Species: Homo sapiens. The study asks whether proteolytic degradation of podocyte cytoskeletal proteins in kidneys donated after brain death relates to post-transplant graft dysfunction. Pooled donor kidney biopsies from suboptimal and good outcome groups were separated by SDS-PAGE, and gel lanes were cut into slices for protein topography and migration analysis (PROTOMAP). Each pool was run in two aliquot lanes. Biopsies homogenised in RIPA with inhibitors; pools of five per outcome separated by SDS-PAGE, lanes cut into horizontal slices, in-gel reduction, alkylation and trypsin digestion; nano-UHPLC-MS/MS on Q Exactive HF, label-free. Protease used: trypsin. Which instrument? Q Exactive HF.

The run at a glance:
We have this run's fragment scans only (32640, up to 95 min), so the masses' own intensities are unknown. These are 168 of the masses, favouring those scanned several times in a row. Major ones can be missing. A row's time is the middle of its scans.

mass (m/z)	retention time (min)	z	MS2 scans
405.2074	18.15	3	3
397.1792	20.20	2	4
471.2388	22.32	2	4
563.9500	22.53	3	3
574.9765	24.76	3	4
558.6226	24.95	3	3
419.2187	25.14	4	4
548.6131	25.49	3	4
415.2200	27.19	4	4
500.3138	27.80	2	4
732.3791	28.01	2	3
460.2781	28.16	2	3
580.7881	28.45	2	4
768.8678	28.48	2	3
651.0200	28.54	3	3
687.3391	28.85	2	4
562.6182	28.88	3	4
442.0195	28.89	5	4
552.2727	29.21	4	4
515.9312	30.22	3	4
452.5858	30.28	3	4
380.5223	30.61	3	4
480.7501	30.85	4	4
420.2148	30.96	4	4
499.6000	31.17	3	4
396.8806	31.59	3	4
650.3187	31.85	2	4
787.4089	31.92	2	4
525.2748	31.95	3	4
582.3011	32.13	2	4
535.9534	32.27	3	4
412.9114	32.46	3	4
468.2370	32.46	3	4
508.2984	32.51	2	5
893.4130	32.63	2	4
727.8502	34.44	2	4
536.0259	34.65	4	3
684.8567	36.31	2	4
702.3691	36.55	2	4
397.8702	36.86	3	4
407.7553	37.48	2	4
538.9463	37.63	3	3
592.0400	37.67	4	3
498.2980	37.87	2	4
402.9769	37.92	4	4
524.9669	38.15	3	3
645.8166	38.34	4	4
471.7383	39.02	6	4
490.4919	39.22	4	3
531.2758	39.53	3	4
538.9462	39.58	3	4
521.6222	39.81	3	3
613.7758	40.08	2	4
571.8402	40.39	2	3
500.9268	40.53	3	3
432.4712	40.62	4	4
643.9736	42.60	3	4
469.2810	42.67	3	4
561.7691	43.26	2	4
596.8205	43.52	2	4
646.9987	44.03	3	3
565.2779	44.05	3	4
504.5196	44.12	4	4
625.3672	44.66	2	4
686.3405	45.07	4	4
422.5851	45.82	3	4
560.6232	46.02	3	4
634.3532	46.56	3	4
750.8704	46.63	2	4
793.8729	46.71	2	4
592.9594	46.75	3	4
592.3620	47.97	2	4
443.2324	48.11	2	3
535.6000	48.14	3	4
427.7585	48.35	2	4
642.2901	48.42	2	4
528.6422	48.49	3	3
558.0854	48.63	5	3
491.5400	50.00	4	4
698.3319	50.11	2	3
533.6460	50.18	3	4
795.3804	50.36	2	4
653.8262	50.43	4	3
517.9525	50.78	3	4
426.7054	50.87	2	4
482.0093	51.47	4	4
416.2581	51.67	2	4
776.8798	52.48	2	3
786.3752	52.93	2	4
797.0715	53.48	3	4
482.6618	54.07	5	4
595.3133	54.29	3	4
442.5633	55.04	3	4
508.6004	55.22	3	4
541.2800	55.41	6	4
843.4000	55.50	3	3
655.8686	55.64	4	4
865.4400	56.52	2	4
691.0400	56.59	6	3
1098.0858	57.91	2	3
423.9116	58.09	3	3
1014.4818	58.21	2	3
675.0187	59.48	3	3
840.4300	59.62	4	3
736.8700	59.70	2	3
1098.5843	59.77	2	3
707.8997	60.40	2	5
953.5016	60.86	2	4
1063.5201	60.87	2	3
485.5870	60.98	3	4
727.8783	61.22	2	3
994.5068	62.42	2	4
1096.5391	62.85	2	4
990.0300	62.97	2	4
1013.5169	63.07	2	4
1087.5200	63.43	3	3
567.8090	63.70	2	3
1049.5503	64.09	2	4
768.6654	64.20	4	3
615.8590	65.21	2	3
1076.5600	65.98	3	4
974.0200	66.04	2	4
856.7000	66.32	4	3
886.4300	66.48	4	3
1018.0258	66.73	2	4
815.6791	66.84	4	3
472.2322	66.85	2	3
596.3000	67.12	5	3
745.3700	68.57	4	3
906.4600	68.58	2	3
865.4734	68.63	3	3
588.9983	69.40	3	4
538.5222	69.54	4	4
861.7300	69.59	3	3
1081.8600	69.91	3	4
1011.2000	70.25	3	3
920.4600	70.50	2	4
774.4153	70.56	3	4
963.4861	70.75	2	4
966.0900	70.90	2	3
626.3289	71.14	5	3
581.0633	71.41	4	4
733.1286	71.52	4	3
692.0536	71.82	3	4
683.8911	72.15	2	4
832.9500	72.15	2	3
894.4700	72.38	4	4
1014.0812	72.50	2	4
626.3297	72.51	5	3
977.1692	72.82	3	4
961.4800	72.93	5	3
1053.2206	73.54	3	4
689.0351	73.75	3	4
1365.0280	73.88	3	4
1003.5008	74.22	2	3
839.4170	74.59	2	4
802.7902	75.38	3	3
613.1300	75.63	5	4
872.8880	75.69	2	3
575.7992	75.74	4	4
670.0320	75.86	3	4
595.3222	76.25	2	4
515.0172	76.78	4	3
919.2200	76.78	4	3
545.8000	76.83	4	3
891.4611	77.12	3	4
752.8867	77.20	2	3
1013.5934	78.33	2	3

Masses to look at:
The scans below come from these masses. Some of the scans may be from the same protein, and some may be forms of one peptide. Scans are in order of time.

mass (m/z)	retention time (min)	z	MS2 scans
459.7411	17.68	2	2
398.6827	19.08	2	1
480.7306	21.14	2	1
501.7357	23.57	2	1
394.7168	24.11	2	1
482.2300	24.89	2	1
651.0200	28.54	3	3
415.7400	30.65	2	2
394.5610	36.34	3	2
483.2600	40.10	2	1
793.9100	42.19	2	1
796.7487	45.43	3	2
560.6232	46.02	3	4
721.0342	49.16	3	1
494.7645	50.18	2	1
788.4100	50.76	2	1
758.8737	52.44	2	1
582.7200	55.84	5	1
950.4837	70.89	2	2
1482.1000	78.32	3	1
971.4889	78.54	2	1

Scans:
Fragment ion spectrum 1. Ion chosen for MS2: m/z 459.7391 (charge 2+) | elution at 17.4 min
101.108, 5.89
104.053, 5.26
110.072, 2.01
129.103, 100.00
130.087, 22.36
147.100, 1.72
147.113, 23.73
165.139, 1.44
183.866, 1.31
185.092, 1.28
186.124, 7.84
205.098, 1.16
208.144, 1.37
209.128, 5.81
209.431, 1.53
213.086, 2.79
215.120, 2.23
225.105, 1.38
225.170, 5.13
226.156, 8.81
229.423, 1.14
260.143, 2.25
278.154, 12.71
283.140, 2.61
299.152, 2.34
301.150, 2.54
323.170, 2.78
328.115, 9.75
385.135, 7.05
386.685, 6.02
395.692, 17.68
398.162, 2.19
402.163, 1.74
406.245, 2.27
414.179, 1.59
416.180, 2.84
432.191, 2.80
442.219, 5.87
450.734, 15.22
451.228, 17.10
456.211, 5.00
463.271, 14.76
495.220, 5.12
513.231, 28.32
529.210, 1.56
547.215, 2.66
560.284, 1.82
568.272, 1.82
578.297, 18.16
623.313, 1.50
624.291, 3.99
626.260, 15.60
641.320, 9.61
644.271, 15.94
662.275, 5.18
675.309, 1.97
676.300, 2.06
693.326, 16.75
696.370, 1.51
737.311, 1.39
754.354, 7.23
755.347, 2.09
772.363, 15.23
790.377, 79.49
Peptide: KPDDGKMK - secure, 99%
Source protein: Lactoylglutathione lyase (GLO1, Q04760)
Fragment annotation: a1 at 101.108; M immonium at 104.053; y1-H2O at 129.103; y1-NH3 at 130.087; y1 at 147.113; int(PD-CO) at 185.092; int(GK) at 186.124; b2-H2O at 208.144; b2-NH3 at 209.128; int(PD) at 213.086; b2 at 226.156; y2-H2O at 260.143; y2 at 278.154; int(DGK) at 301.150; b3-H2O at 323.170; int(PDD) at 328.115; int(PDDG) at 385.135; b7^2+ at 386.685; y7^2+ at 395.692; y3 at 406.245; int(DDGK) at 416.180; int(DGKM) at 432.191; prec-H2O^2+ at 450.734; prec-NH3^2+ at 451.228; b4 at 456.211; y4 at 463.271; b5-H2O at 495.220; b5 at 513.231; y5-H2O at 560.284; y5 at 578.297; b6-H2O at 623.313; b6-NH3 at 624.291; b6 at 641.320; int(PDDGKM) at 644.271; y6-H2O at 675.309; y6-NH3 at 676.300; y6 at 693.326; b7-H2O at 754.354; b7-NH3 at 755.347; b7 at 772.363; y7 at 790.377

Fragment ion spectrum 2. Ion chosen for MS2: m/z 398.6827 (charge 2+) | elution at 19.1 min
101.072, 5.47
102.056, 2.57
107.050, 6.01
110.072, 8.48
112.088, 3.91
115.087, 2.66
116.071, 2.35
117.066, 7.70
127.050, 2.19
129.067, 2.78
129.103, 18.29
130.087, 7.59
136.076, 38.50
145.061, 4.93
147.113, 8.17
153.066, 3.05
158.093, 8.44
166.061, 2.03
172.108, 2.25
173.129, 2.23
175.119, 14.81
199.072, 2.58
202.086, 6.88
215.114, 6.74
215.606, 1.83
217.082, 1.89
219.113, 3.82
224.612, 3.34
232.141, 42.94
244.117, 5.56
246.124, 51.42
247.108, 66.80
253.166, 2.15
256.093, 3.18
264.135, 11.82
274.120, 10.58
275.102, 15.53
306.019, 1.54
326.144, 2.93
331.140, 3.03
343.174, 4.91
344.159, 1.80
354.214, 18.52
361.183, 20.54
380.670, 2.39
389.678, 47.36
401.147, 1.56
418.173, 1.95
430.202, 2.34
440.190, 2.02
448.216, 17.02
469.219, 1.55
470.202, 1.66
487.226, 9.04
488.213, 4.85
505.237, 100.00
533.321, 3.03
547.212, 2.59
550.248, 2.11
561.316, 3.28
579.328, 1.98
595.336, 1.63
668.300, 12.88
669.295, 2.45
Peptide: QYGSEGR - secure, 99%
Source protein: Transmembrane emp24 domain-containing protein 4 (TMED4, Q7Z7H5) (or a close relative)
Fragment annotation: a1 at 101.072; E immonium at 102.056; R-NH3 immonium at 112.088; int(GS-CO) at 117.066; int(GS-H2O) at 127.050; Y immonium at 136.076; int(GS) at 145.061; y1-NH3 at 158.093; y1 at 175.119; int(SE-H2O) at 199.072; y2-NH3 at 215.114; y4-H2O^2+ at 215.606; int(SE) at 217.082; y4^2+ at 224.612; y2 at 232.141; y5-H2O^2+ at 244.117; a2 at 264.135; b2-H2O at 274.120; b2-NH3 at 275.102; y6-NH3^2+ at 326.144; b3-H2O at 331.140; y3-H2O at 343.174; y3-NH3 at 344.159; y3 at 361.183; prec-H2O^2+ at 389.678; b4-H2O at 418.173; y4-H2O at 430.202; y4 at 448.216; y5-H2O at 487.226; y5-NH3 at 488.213; y5 at 505.237; b5-H2O at 547.212; y6 at 668.300

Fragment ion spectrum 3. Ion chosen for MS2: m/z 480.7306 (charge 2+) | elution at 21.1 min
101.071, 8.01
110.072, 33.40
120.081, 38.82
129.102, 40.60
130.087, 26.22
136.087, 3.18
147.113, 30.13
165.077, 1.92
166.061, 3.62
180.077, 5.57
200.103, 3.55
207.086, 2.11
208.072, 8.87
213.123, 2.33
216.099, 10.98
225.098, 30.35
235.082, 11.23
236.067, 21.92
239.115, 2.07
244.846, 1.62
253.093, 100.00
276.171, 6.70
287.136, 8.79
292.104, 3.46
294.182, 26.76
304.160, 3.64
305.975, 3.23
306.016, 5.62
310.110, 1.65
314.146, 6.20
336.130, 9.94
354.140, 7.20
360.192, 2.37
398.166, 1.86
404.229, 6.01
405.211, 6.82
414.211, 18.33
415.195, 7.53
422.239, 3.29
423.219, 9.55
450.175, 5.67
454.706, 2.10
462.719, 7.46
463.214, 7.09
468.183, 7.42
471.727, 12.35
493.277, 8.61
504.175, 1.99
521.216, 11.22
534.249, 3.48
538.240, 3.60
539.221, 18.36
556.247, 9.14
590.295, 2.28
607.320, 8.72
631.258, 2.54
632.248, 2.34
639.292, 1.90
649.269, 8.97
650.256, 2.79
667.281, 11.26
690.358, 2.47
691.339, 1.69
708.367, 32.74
Peptide: DHTNAQFK - secure, 99%
Source protein: NADH dehydrogenase [ubiquinone] iron-sulfur protein 3, mitochondrial (NDUFS3, O75489)
Fragment annotation: Q immonium at 101.071; H immonium at 110.072; F immonium at 120.081; y1-H2O at 129.102; y1-NH3 at 130.087; y1 at 147.113; int(AQ) at 200.103; int(TN) at 216.099; a2 at 225.098; b2-H2O at 235.082; int(HT) at 239.115; b2 at 253.093; y2-H2O at 276.171; int(TNA) at 287.136; y2 at 294.182; y5^2+ at 304.160; int(NAQ) at 314.146; b3-H2O at 336.130; b3 at 354.140; y3-H2O at 404.229; y3-NH3 at 405.211; y7-H2O^2+ at 414.211; int(TNAQ) at 415.195; y3 at 422.239; y7^2+ at 423.219; b4-H2O at 450.175; b4 at 468.183; prec-H2O^2+ at 471.727; y4 at 493.277; b5-H2O at 521.216; b5 at 539.221; y5-NH3 at 590.295; y5 at 607.320; b6-H2O at 649.269; b6-NH3 at 650.256; b6 at 667.281; y6-H2O at 690.358; y6-NH3 at 691.339; y6 at 708.367

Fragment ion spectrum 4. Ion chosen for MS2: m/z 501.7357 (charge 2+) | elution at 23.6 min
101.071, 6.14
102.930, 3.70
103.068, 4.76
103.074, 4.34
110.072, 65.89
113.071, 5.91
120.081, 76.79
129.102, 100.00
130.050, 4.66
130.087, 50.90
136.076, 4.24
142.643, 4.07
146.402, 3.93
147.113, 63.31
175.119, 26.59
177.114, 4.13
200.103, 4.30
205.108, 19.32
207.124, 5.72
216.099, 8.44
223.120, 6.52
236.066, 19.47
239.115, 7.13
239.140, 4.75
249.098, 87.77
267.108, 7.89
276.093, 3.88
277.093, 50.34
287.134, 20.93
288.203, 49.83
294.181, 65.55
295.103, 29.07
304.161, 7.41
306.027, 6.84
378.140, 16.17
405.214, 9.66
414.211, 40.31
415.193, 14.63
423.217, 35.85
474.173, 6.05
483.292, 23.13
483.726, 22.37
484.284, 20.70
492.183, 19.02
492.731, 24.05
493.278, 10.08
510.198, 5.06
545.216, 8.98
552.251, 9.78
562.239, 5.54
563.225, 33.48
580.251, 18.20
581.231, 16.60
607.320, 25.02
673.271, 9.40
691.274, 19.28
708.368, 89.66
Compared with scan 3, this peptide measures about 42.01 Da heavier. The peaks in common include that scan's y1, y2, y4, y5, y5^2+, y6 and y7^2+. Shifted by that mass: that scan's b2 to 295.103, b4 to 510.198, b5 to 581.231.
Peptide: (+42.01)-DHTNAQFK - probable, 90%
Source protein: NADH dehydrogenase [ubiquinone] iron-sulfur protein 3, mitochondrial (NDUFS3, O75489)
Fragment annotation: Q immonium at 101.071; H immonium at 110.072; F immonium at 120.081; y1-H2O at 129.102; a1 at 130.050; y1-NH3 at 130.087; y1 at 147.113; int(AQ) at 200.103; int(TN) at 216.099; int(HT) at 239.115; a2 at 267.108; b2-H2O at 277.093; int(TNA) at 287.134; y2 at 294.181; b2 at 295.103; y5^2+ at 304.161; b3-H2O at 378.140; y3-NH3 at 405.214; y7-H2O^2+ at 414.211; int(TNAQ) at 415.193; y7^2+ at 423.217; b4-H2O at 492.183; prec-H2O^2+ at 492.731; y4 at 493.278; b4 at 510.198; b5-H2O at 563.225; b5 at 581.231; y5 at 607.320; b6-H2O at 691.274; y6 at 708.368

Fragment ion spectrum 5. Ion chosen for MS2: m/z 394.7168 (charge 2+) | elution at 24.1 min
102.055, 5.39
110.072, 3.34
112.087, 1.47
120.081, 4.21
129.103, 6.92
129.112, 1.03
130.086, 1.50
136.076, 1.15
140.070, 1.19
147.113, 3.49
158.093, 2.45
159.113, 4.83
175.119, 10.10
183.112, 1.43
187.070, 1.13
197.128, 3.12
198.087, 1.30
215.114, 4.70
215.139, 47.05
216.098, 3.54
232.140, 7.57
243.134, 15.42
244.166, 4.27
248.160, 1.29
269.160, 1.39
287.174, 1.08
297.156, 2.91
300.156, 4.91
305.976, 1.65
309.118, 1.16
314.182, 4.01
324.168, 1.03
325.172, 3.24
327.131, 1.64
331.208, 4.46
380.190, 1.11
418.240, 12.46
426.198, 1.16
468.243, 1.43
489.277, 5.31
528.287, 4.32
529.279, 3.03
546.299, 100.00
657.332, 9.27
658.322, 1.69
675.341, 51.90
Peptide: IEGASVGR - secure, 99%
Source protein: Uridine diphosphate glucose pyrophosphatase NUDT14 (NUDT14, O95848)
Fragment annotation: E immonium at 102.055; R-NH3 immonium at 112.087; R immonium at 129.112; y1-NH3 at 158.093; y1 at 175.119; int(EG) at 187.070; int(GAS-H2O) at 198.087; y2-NH3 at 215.114; a2 at 215.139; int(GAS) at 216.098; y2 at 232.140; b2 at 243.134; b3 at 300.156; y3-NH3 at 314.182; y3 at 331.208; y4 at 418.240; y5 at 489.277; y6-H2O at 528.287; y6 at 546.299; y7-H2O at 657.332; y7 at 675.341

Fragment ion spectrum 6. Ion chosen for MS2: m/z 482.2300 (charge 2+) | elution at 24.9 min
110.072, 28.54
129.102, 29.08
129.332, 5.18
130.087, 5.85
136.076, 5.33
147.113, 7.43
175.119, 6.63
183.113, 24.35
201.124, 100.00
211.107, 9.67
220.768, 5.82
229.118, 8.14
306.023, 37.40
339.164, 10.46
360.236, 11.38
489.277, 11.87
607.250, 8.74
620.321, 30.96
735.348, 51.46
Peptide: DLDMEGRK - secure, 99%
Source protein: Phosphatidylcholine transfer protein (PCTP, Q9UKL6)
Fragment annotation: y1-H2O at 129.102; y1-NH3 at 130.087; y1 at 147.113; a2 at 201.124; b2-H2O at 211.107; b2 at 229.118; y3 at 360.236; y4 at 489.277; y5 at 620.321; y6 at 735.348

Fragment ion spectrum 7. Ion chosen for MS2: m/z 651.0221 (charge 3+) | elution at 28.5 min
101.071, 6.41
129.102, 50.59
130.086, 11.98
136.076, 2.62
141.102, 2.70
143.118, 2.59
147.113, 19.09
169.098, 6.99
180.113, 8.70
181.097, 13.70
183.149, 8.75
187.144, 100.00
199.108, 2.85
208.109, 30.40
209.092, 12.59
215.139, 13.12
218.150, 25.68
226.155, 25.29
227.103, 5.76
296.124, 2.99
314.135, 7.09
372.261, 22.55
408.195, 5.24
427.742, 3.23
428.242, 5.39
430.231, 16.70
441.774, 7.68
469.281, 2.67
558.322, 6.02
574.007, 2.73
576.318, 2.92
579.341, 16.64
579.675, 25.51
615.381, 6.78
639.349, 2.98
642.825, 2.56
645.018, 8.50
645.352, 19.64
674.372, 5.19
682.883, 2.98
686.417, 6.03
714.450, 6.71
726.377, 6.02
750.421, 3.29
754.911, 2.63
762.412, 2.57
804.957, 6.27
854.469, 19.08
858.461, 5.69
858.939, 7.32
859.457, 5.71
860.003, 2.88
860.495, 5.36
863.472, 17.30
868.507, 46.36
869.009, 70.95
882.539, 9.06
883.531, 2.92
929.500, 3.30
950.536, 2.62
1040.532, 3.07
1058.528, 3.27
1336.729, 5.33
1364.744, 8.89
Peptide: QPPESLKLEAGDKKPDAK - secure, 99%
Source protein: NADH dehydrogenase [ubiquinone] iron-sulfur protein 3, mitochondrial (NDUFS3, O75489)
Fragment annotation: a1 at 101.071; y1-H2O at 129.102; y1-NH3 at 130.086; y1 at 147.113; b2-H2O at 208.109; b2-NH3 at 209.092; y2 at 218.150; int(PES-H2O) at 296.124; int(PES) at 314.135; y4 at 430.231; y5 at 558.322; prec-H2O^3+ at 645.018; prec-NH3^3+ at 645.352; y6 at 686.417; y14^2+ at 750.421; b7-H2O at 762.412; y16-H2O^2+ at 854.469; y8 at 858.461; b16-NH3^2+ at 858.939; y8 isotope at 859.457; y16^2+ at 863.472; y9 at 929.500; y10-H2O at 1040.532; y10 at 1058.528
Likely interfering peptide: TIPITREEKPAVTAAPKK/3 at m/z 650.72, with b2 at 215.139; y3 at 372.261; y6 at 615.381; y7 at 714.450; y9 at 882.539

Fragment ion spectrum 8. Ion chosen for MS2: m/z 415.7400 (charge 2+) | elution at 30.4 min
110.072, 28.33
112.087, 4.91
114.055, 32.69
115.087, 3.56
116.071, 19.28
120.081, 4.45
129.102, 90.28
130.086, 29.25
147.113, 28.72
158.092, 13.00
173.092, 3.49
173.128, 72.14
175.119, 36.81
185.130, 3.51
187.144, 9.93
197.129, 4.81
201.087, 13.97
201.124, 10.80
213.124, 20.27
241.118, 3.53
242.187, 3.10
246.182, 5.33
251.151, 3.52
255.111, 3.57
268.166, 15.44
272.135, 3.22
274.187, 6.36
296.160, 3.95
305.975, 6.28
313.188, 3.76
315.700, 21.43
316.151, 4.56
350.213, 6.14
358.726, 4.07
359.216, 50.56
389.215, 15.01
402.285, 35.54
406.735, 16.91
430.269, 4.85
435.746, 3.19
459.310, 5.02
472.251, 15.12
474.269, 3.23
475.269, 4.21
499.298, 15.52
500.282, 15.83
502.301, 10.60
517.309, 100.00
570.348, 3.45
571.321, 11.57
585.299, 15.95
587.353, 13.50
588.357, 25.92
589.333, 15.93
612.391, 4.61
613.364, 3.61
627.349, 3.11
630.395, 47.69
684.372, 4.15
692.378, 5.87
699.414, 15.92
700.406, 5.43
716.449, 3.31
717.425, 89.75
Peptide: (+42.01)-ASLDRVK - secure, 99%
Source protein: Rab-like protein 3 (RABL3, Q5HYI8)
Fragment annotation: R-NH3 immonium at 112.087; b1 at 114.055; y1-H2O at 129.102; y1-NH3 at 130.086; y1 at 147.113; a2 at 173.092; int(SL-CO) at 173.128; b2 at 201.087; int(SL) at 201.124; y2 at 246.182; int(DR) at 272.135; b3-H2O at 296.160; y5^2+ at 315.700; int(SLD) at 316.151; y6-H2O^2+ at 350.213; y6^2+ at 359.216; y3 at 402.285; prec-H2O^2+ at 406.735; int(SLDR) at 472.251; y4-H2O at 499.298; y4-NH3 at 500.282; y4 at 517.309; b5 at 585.299; y5-H2O at 612.391; y5-NH3 at 613.364; y5 at 630.395; b6 at 684.372; y6-H2O at 699.414; y6-NH3 at 700.406; y6 at 717.425

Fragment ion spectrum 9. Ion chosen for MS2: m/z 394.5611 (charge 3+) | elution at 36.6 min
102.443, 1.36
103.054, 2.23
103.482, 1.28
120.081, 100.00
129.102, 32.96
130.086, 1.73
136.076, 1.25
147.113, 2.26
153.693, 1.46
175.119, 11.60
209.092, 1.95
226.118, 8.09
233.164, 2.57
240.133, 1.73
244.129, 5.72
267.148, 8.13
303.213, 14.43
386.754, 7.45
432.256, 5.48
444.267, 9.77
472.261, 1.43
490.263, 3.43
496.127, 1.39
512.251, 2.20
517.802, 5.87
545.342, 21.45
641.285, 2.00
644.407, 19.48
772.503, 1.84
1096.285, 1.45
Peptide: FFDKVIEKR - secure, 99%
Source protein: Rab-like protein 3 (RABL3, Q5HYI8)
Fragment annotation: F immonium at 120.081; y1 at 175.119; int(DK) at 244.129; a2 at 267.148; y2 at 303.213; y6^2+ at 386.754; y3 at 432.256; y7^2+ at 444.267; int(FDKV) at 490.263; y8^2+ at 517.802; y4 at 545.342; y5 at 644.407; y6 at 772.503

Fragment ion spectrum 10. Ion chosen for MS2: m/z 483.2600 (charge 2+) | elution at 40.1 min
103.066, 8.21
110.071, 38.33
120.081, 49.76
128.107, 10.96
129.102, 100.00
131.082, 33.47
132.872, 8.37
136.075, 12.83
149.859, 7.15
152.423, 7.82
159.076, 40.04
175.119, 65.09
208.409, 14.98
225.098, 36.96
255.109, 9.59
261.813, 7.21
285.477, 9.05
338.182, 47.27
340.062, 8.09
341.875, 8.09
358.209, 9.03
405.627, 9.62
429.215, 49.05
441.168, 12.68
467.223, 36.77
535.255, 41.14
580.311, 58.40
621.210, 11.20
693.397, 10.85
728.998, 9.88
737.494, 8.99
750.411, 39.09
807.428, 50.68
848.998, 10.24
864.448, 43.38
Peptide: TGGGLLEYR - secure, 99%
Source protein: Acyl-coenzyme A thioesterase 1 (ACOT1, Q86TX2) (or a close relative)
Fragment annotation: a2 at 131.082; Y immonium at 136.075; b2 at 159.076; y1 at 175.119; b4-H2O at 255.109; y2 at 338.182; y3 at 467.223; y4 at 580.311; y5 at 693.397; y6 at 750.411; y7 at 807.428; y8 at 864.448

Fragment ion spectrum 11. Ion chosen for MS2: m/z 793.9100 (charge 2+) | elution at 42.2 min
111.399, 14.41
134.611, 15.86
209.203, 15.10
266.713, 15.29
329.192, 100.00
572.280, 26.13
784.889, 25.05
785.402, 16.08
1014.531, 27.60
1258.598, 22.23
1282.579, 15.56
Peptide: RFPGSLAAVDQDGPR as its M+1 isotope - uncertain, 60%
Source protein: Uridine diphosphate glucose pyrophosphatase NUDT14 (NUDT14, O95848), if the peptide is right
Fragment annotation: y3 at 329.192; y5 at 572.280; prec-NH3^2+ at 784.889; b10 at 1014.531

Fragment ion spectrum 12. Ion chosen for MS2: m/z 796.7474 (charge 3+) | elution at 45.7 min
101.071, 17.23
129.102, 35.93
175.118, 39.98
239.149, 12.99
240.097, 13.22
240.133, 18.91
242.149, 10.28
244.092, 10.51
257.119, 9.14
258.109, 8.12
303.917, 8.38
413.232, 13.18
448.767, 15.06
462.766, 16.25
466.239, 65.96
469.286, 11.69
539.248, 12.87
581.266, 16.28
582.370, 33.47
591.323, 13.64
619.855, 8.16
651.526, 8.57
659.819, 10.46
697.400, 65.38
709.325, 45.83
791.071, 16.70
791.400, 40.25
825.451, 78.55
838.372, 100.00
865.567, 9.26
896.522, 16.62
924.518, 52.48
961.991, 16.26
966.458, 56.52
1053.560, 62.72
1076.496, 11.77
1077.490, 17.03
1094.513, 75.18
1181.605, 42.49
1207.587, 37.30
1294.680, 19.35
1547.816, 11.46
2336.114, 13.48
Peptide: ARQLLDQVEQIQKEQDYQR - secure, 99%
Source protein: Transmembrane emp24 domain-containing protein 4 (TMED4, Q7Z7H5)
Fragment annotation: Q immonium at 101.071; y1 at 175.118; int(EQ-H2O) at 240.097; int(QL) at 242.149; int(DQ) at 244.092; int(EQ) at 258.109; b7^2+ at 413.232; b8^2+ at 462.766; y3 at 466.239; b4 at 469.286; y8-NH3^2+ at 539.248; y4 at 581.266; b5 at 582.370; b10^2+ at 591.323; y10-NH3^2+ at 659.819; b6 at 697.400; y5 at 709.325; prec-NH3^3+ at 791.071; prec-NH3^3+ isotope at 791.400; b7 at 825.451; y6 at 838.372; a8 at 896.522; b8 at 924.518; b16^2+ at 961.991; y7 at 966.458; b9 at 1053.560; y8-H2O at 1076.496; y8-NH3 at 1077.490; y8 at 1094.513; b10 at 1181.605; y9 at 1207.587

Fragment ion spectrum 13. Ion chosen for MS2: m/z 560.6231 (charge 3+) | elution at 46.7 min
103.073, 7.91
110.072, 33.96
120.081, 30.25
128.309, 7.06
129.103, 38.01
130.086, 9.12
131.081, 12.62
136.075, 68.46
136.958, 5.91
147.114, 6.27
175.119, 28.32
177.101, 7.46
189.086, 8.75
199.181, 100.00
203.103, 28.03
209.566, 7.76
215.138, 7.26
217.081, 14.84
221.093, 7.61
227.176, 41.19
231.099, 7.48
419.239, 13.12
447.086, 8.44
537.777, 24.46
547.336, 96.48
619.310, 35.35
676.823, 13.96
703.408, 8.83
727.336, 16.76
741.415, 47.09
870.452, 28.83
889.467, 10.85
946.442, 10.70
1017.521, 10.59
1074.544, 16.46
Peptide: ILTDYGFEGHPFRK - secure, 99%
Source protein: NADH dehydrogenase [ubiquinone] iron-sulfur protein 3, mitochondrial (NDUFS3, O75489)
Fragment annotation: H immonium at 110.072; F immonium at 120.081; y1-H2O at 129.103; y1-NH3 at 130.086; Y immonium at 136.075; y1 at 147.114; int(TD-CO) at 189.086; a2 at 199.181; int(LT) at 215.138; int(TD) at 217.081; int(YG) at 221.093; b2 at 227.176; y9^2+ at 537.777; y4 at 547.336; y10^2+ at 619.310; y11^2+ at 676.823; y12^2+ at 727.336; y6 at 741.415; y7 at 870.452; y8 at 1017.521; y9 at 1074.544

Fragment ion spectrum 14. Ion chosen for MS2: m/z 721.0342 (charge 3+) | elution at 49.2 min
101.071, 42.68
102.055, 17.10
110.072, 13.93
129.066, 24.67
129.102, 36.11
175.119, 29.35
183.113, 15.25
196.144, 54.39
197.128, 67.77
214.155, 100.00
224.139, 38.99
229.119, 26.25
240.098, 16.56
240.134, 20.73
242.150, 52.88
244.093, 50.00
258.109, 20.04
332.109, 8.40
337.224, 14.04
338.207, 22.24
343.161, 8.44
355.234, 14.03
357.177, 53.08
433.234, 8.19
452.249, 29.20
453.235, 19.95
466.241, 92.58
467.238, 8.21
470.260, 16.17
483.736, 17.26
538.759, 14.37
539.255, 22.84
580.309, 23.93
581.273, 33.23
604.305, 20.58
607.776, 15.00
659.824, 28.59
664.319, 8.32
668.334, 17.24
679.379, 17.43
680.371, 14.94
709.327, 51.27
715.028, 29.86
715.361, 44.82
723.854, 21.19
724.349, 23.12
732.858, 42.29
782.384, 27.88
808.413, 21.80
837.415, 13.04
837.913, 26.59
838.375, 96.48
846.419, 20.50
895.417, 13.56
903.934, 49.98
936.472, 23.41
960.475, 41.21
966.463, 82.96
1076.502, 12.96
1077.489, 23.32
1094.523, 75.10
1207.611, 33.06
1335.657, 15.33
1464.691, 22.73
Against scan 12, this peptide measures about 227.14 Da lighter. Recurring here: scan 12's y1, y3, y4, y5, y6, y7, y8 and y9. Moved by the same mass: that scan's b4 to 242.150 (b2 here), b5 to 355.234 (b3 here), b6 to 470.260 (b4 here).
Peptide: QLLDQVEQIQKEQDYQR - secure, 99%
Source protein: Transmembrane emp24 domain-containing protein 4 (TMED4, Q7Z7H5)
Fragment annotation: a1 at 101.071; E immonium at 102.055; y1 at 175.119; a2 at 214.155; b2-H2O at 224.139; int(LD) at 229.119; int(EQ-H2O) at 240.098; b2 at 242.150; int(DQ) at 244.093; int(EQ) at 258.109; b3-H2O at 337.224; b3-NH3 at 338.207; int(DQV) at 343.161; b3 at 355.234; int(LDQ) at 357.177; b4-H2O at 452.249; b4-NH3 at 453.235; y3 at 466.241; b4 at 470.260; y7^2+ at 483.736; y8-H2O^2+ at 538.759; y8-NH3^2+ at 539.255; b5-H2O at 580.309; y4 at 581.273; y9^2+ at 604.305; y10-NH3^2+ at 659.824; y10^2+ at 668.334; b6-H2O at 679.379; y5 at 709.327; prec-H2O^3+ at 715.028; prec-NH3^3+ at 715.361; y11-H2O^2+ at 723.854; y11-NH3^2+ at 724.349; y11^2+ at 732.858; y12^2+ at 782.384; b7-H2O at 808.413; y13-H2O^2+ at 837.415; y13-NH3^2+ at 837.913; y6 at 838.375; y13^2+ at 846.419; y14-NH3^2+ at 895.417; y14^2+ at 903.934; b8-H2O at 936.472; y15^2+ at 960.475; y7 at 966.463; y8-H2O at 1076.502; y8-NH3 at 1077.489; y8 at 1094.523; y9 at 1207.611; y10 at 1335.657

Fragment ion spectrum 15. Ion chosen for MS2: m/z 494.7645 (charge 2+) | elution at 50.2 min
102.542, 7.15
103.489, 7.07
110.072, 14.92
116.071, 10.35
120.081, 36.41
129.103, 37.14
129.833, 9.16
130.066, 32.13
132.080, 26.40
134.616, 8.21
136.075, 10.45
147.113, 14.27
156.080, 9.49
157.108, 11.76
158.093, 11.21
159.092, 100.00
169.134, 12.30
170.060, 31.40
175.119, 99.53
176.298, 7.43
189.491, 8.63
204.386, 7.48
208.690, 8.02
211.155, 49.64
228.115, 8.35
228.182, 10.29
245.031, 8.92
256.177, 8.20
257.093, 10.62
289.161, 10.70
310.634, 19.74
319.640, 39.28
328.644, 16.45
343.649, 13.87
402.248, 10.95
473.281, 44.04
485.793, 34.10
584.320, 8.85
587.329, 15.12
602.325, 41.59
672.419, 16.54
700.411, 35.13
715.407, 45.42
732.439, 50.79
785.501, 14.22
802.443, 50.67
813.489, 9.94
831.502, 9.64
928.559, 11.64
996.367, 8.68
Peptide: WSLEALNR - secure, 99%
Source protein: Rab-like protein 3 (RABL3, Q5HYI8)
Fragment annotation: y1-H2O at 157.108; y1-NH3 at 158.093; W immonium at 159.092; y1 at 175.119; y2 at 289.161; y3 at 402.248; y4 at 473.281; y5-H2O at 584.320; y5 at 602.325; y6 at 715.407; y7 at 802.443

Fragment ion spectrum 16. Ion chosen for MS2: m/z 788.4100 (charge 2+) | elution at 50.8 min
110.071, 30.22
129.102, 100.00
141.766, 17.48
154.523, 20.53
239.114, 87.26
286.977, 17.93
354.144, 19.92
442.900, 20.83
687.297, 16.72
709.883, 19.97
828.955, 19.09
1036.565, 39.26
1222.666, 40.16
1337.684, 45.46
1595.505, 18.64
Peptide: THDSVTVLLFNSSR - uncertain, 60%
Source protein: Uridine diphosphate glucose pyrophosphatase NUDT14 (NUDT14, O95848), if the peptide is right
Fragment annotation: H immonium at 110.071; b2 at 239.114; b3 at 354.144; y9 at 1036.565; y11 at 1222.666; y12 at 1337.684

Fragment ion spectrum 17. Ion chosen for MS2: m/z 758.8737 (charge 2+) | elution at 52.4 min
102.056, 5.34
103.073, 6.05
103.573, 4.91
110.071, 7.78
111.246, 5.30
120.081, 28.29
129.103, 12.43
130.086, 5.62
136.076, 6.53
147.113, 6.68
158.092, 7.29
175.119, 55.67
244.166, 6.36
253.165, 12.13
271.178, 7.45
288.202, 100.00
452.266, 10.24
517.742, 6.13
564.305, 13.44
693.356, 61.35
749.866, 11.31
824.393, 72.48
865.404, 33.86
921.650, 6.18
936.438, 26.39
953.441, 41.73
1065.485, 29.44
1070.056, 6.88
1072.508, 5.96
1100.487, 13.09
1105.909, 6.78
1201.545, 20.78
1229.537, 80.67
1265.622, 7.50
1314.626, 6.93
Peptide: (-17.03)-QALREAGDEFELR - secure, 99%
Source protein: Bcl-2-like protein 1 (BCL2L1, Q07817)
Fragment annotation: E immonium at 102.056; F immonium at 120.081; y1-NH3 at 158.092; y1 at 175.119; y2-NH3 at 271.178; y2 at 288.202; b4 at 452.266; y4 at 564.305; y5 at 693.356; prec-H2O^2+ at 749.866; b8 at 824.393; y7 at 865.404; y8 at 936.438; b9 at 953.441; y9 at 1065.485; a10 at 1072.508; b10 at 1100.487; a11 at 1201.545; b11 at 1229.537

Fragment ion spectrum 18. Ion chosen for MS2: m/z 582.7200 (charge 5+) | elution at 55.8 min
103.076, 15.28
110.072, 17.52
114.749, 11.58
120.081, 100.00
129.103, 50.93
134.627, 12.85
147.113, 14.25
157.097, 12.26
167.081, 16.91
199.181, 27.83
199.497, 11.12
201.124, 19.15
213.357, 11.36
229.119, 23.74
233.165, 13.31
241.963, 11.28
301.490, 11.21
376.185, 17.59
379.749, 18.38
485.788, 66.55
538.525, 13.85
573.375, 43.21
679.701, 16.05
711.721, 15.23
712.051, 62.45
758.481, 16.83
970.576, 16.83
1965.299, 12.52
Peptide: EVFLPSTPGLGMHVEVKDPDGKVVLSR as its M+3 isotope - uncertain, 60%
Source protein: Transmembrane emp24 domain-containing protein 4 (TMED4, Q7Z7H5), if the peptide is right
Fragment annotation: H immonium at 110.072; F immonium at 120.081; a2 at 201.124; b2 at 229.119; b3 at 376.185; y7^2+ at 379.749; y9^2+ at 485.788; y5 at 573.375; y20^3+ at 711.721; y20^3+ isotope at 712.051; y7 at 758.481; y9 at 970.576

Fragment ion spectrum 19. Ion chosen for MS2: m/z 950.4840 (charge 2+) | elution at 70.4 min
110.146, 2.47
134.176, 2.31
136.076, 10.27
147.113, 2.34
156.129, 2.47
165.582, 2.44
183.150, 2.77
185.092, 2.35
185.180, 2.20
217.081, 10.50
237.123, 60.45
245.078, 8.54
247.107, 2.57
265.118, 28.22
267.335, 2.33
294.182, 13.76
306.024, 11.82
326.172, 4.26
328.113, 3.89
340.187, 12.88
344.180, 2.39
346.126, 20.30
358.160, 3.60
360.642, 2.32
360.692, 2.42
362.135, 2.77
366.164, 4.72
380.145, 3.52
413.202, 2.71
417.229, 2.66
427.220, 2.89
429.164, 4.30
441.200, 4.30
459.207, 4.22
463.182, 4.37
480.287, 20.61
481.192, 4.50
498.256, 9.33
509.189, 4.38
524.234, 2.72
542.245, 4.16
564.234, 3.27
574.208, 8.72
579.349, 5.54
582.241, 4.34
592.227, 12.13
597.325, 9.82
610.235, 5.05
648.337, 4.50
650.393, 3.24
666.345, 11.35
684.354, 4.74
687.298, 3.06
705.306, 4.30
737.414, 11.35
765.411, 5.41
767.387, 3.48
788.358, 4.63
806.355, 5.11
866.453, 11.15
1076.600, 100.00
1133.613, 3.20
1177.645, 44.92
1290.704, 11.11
Peptide: TYTDELTPIESAVSVFK - secure, 99%
Source protein: NADH dehydrogenase [ubiquinone] iron-sulfur protein 3, mitochondrial (NDUFS3, O75489)
Fragment annotation: Y immonium at 136.076; y1 at 147.113; int(TD) at 217.081; a2 at 237.123; int(DE) at 245.078; b2-H2O at 247.107; b2 at 265.118; y2 at 294.182; int(ELT-H2O) at 326.172; int(TDE-H2O) at 328.113; int(PIE) at 340.187; int(ELT) at 344.180; int(TDE) at 346.126; int(DEL) at 358.160; int(YTD-H2O) at 362.135; b3 at 366.164; int(YTD) at 380.145; int(PIES) at 427.220; int(TDEL) at 459.207; b4-H2O at 463.182; y4 at 480.287; b4 at 481.192; int(PIESA) at 498.256; int(YTDE) at 509.189; y5 at 579.349; a5 at 582.241; b5-H2O at 592.227; int(PIESAV) at 597.325; b5 at 610.235; y6 at 650.393; b6-H2O at 705.306; y7 at 737.414; b7-H2O at 806.355; y8 at 866.453; y10 at 1076.600; y11 at 1177.645

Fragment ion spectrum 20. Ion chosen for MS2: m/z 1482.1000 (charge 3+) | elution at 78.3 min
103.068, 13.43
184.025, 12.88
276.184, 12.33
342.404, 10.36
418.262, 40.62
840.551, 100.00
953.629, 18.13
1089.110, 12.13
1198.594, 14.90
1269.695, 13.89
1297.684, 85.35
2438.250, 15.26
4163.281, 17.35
Peptide: WSLEALNRDLVPTGVLVTN(+0.98)GDYDQEQFADNQIPLLVIGTK as its M+1 isotope - outside chance, 35% / WSLEALNRDLVPTGVLVTNGDYDQEQFADNQIPLLVIGTK as its M+2 isotope - outside chance, 15% / WSLEALNRDLVPTGVLVTNGDYDQEQFADN(+0.98)QIPLLVIGTK as its M+1 isotope - outside chance, 5%
Source protein: Rab-like protein 3 (RABL3, Q5HYI8), if the peptide is right
Fragment annotation for the first candidate: y4 at 418.262; y8 at 840.551; y9 at 953.629; a11 at 1269.695; b11 at 1297.684

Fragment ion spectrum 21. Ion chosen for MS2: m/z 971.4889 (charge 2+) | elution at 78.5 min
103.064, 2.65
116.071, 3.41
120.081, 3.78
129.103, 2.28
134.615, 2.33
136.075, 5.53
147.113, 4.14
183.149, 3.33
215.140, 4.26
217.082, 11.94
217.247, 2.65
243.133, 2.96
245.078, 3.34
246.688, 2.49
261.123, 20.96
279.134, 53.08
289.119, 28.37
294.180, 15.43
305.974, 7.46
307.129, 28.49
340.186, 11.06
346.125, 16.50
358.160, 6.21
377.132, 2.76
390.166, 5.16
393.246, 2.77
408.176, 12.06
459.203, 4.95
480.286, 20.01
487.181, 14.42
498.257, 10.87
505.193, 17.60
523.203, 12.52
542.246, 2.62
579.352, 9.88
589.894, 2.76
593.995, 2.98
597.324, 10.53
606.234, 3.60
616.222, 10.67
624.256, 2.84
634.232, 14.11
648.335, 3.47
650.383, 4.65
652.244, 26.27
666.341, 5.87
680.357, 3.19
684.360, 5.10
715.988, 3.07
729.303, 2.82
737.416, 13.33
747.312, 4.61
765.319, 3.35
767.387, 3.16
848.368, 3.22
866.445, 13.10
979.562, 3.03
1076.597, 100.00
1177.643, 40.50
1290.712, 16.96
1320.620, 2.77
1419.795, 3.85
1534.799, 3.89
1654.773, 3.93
Against scan 19, the neutral mass is about 42.01 Da heavier. The peaks in common include that scan's y2, y4, y5, y6, y7, y8, y10 and y11. Shifted by that mass: scan 19's b2 to 307.129, b3 to 408.176, b4 to 523.203, b5 to 652.244.
Peptide: (+42.01)-TYTDELTPIESAVSVFK - probable, 85%
Source protein: NADH dehydrogenase [ubiquinone] iron-sulfur protein 3, mitochondrial (NDUFS3, O75489)
Fragment annotation: a1 at 116.071; F immonium at 120.081; y1-H2O at 129.103; Y immonium at 136.075; y1 at 147.113; int(LT) at 215.140; int(TD) at 217.082; int(EL) at 243.133; int(DE) at 245.078; a2 at 279.134; b2-H2O at 289.119; y2 at 294.180; b2 at 307.129; int(PIE) at 340.186; int(TDE) at 346.125; int(DEL) at 358.160; b3-H2O at 390.166; y3 at 393.246; b3 at 408.176; y4 at 480.286; int(PIESA) at 498.257; b4-H2O at 505.193; b4 at 523.203; y5 at 579.352; int(PIESAV) at 597.324; b5-H2O at 634.232; y6 at 650.383; b5 at 652.244; y7 at 737.416; b6-H2O at 747.312; b6 at 765.319; b7-H2O at 848.368; y8 at 866.445; y9 at 979.562; y10 at 1076.597; y11 at 1177.643; y12 at 1290.712; y13 at 1419.795; y14 at 1534.799

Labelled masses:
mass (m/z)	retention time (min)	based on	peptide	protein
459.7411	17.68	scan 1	KPDDGKMK	GLO1
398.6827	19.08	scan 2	QYGSEGR	TMED4 (or a close relative)
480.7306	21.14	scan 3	DHTNAQFK	NDUFS3
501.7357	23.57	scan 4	(+42.01)-DHTNAQFK	NDUFS3
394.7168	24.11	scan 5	IEGASVGR	NUDT14
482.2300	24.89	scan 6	DLDMEGRK	PCTP
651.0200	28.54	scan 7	QPPESLKLEAGDKKPDAK	NDUFS3
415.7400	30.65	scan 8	(+42.01)-ASLDRVK	RABL3
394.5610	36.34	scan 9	FFDKVIEKR	RABL3
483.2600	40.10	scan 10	TGGGLLEYR	ACOT1 (or a close relative)
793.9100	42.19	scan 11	RFPGSLAAVDQDGPR as its M+1 isotope (uncertain)	NUDT14, if the peptide is right
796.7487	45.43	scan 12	ARQLLDQVEQIQKEQDYQR	TMED4
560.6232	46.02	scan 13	ILTDYGFEGHPFRK	NDUFS3
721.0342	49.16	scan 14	QLLDQVEQIQKEQDYQR	TMED4
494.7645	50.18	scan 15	WSLEALNR	RABL3
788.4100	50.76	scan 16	THDSVTVLLFNSSR (uncertain)	NUDT14, if the peptide is right
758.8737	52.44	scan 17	(-17.03)-QALREAGDEFELR	BCL2L1
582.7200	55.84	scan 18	EVFLPSTPGLGMHVEVKDPDGKVVLSR as its M+3 isotope (uncertain)	TMED4, if the peptide is right
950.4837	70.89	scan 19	TYTDELTPIESAVSVFK	NDUFS3
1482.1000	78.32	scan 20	WSLEALNRDLVPTGVLVTN(+0.98)GDYDQEQFADNQIPLLVIGTK as its M+1 isotope (only a guess)	RABL3, if the peptide is right
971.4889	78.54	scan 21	(+42.01)-TYTDELTPIESAVSVFK	NDUFS3

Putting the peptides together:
- Scans 2, 12 and 14: 3 peptides of Transmembrane emp24 domain-containing protein 4 (TMED4, Q7Z7H5). These scans cover residues 93-99 and 160-178 of its 227 residues. 1 of the peptides could also come from a close relative. Scan 18 may belong here too.
- Scans 3, 4, 7, 13, 19 and 21: 4 peptides of NADH dehydrogenase [ubiquinone] iron-sulfur protein 3, mitochondrial (NDUFS3, O75489). These scans cover residues 102-109, 145-161, 187-200 and 247-264 of its 264 residues.
- Scans 8, 9 and 15: 3 peptides of Rab-like protein 3 (RABL3, Q5HYI8). These scans cover residues 2-8, 109-116 and 199-207 of its 236 residues. Scan 20 may belong here too.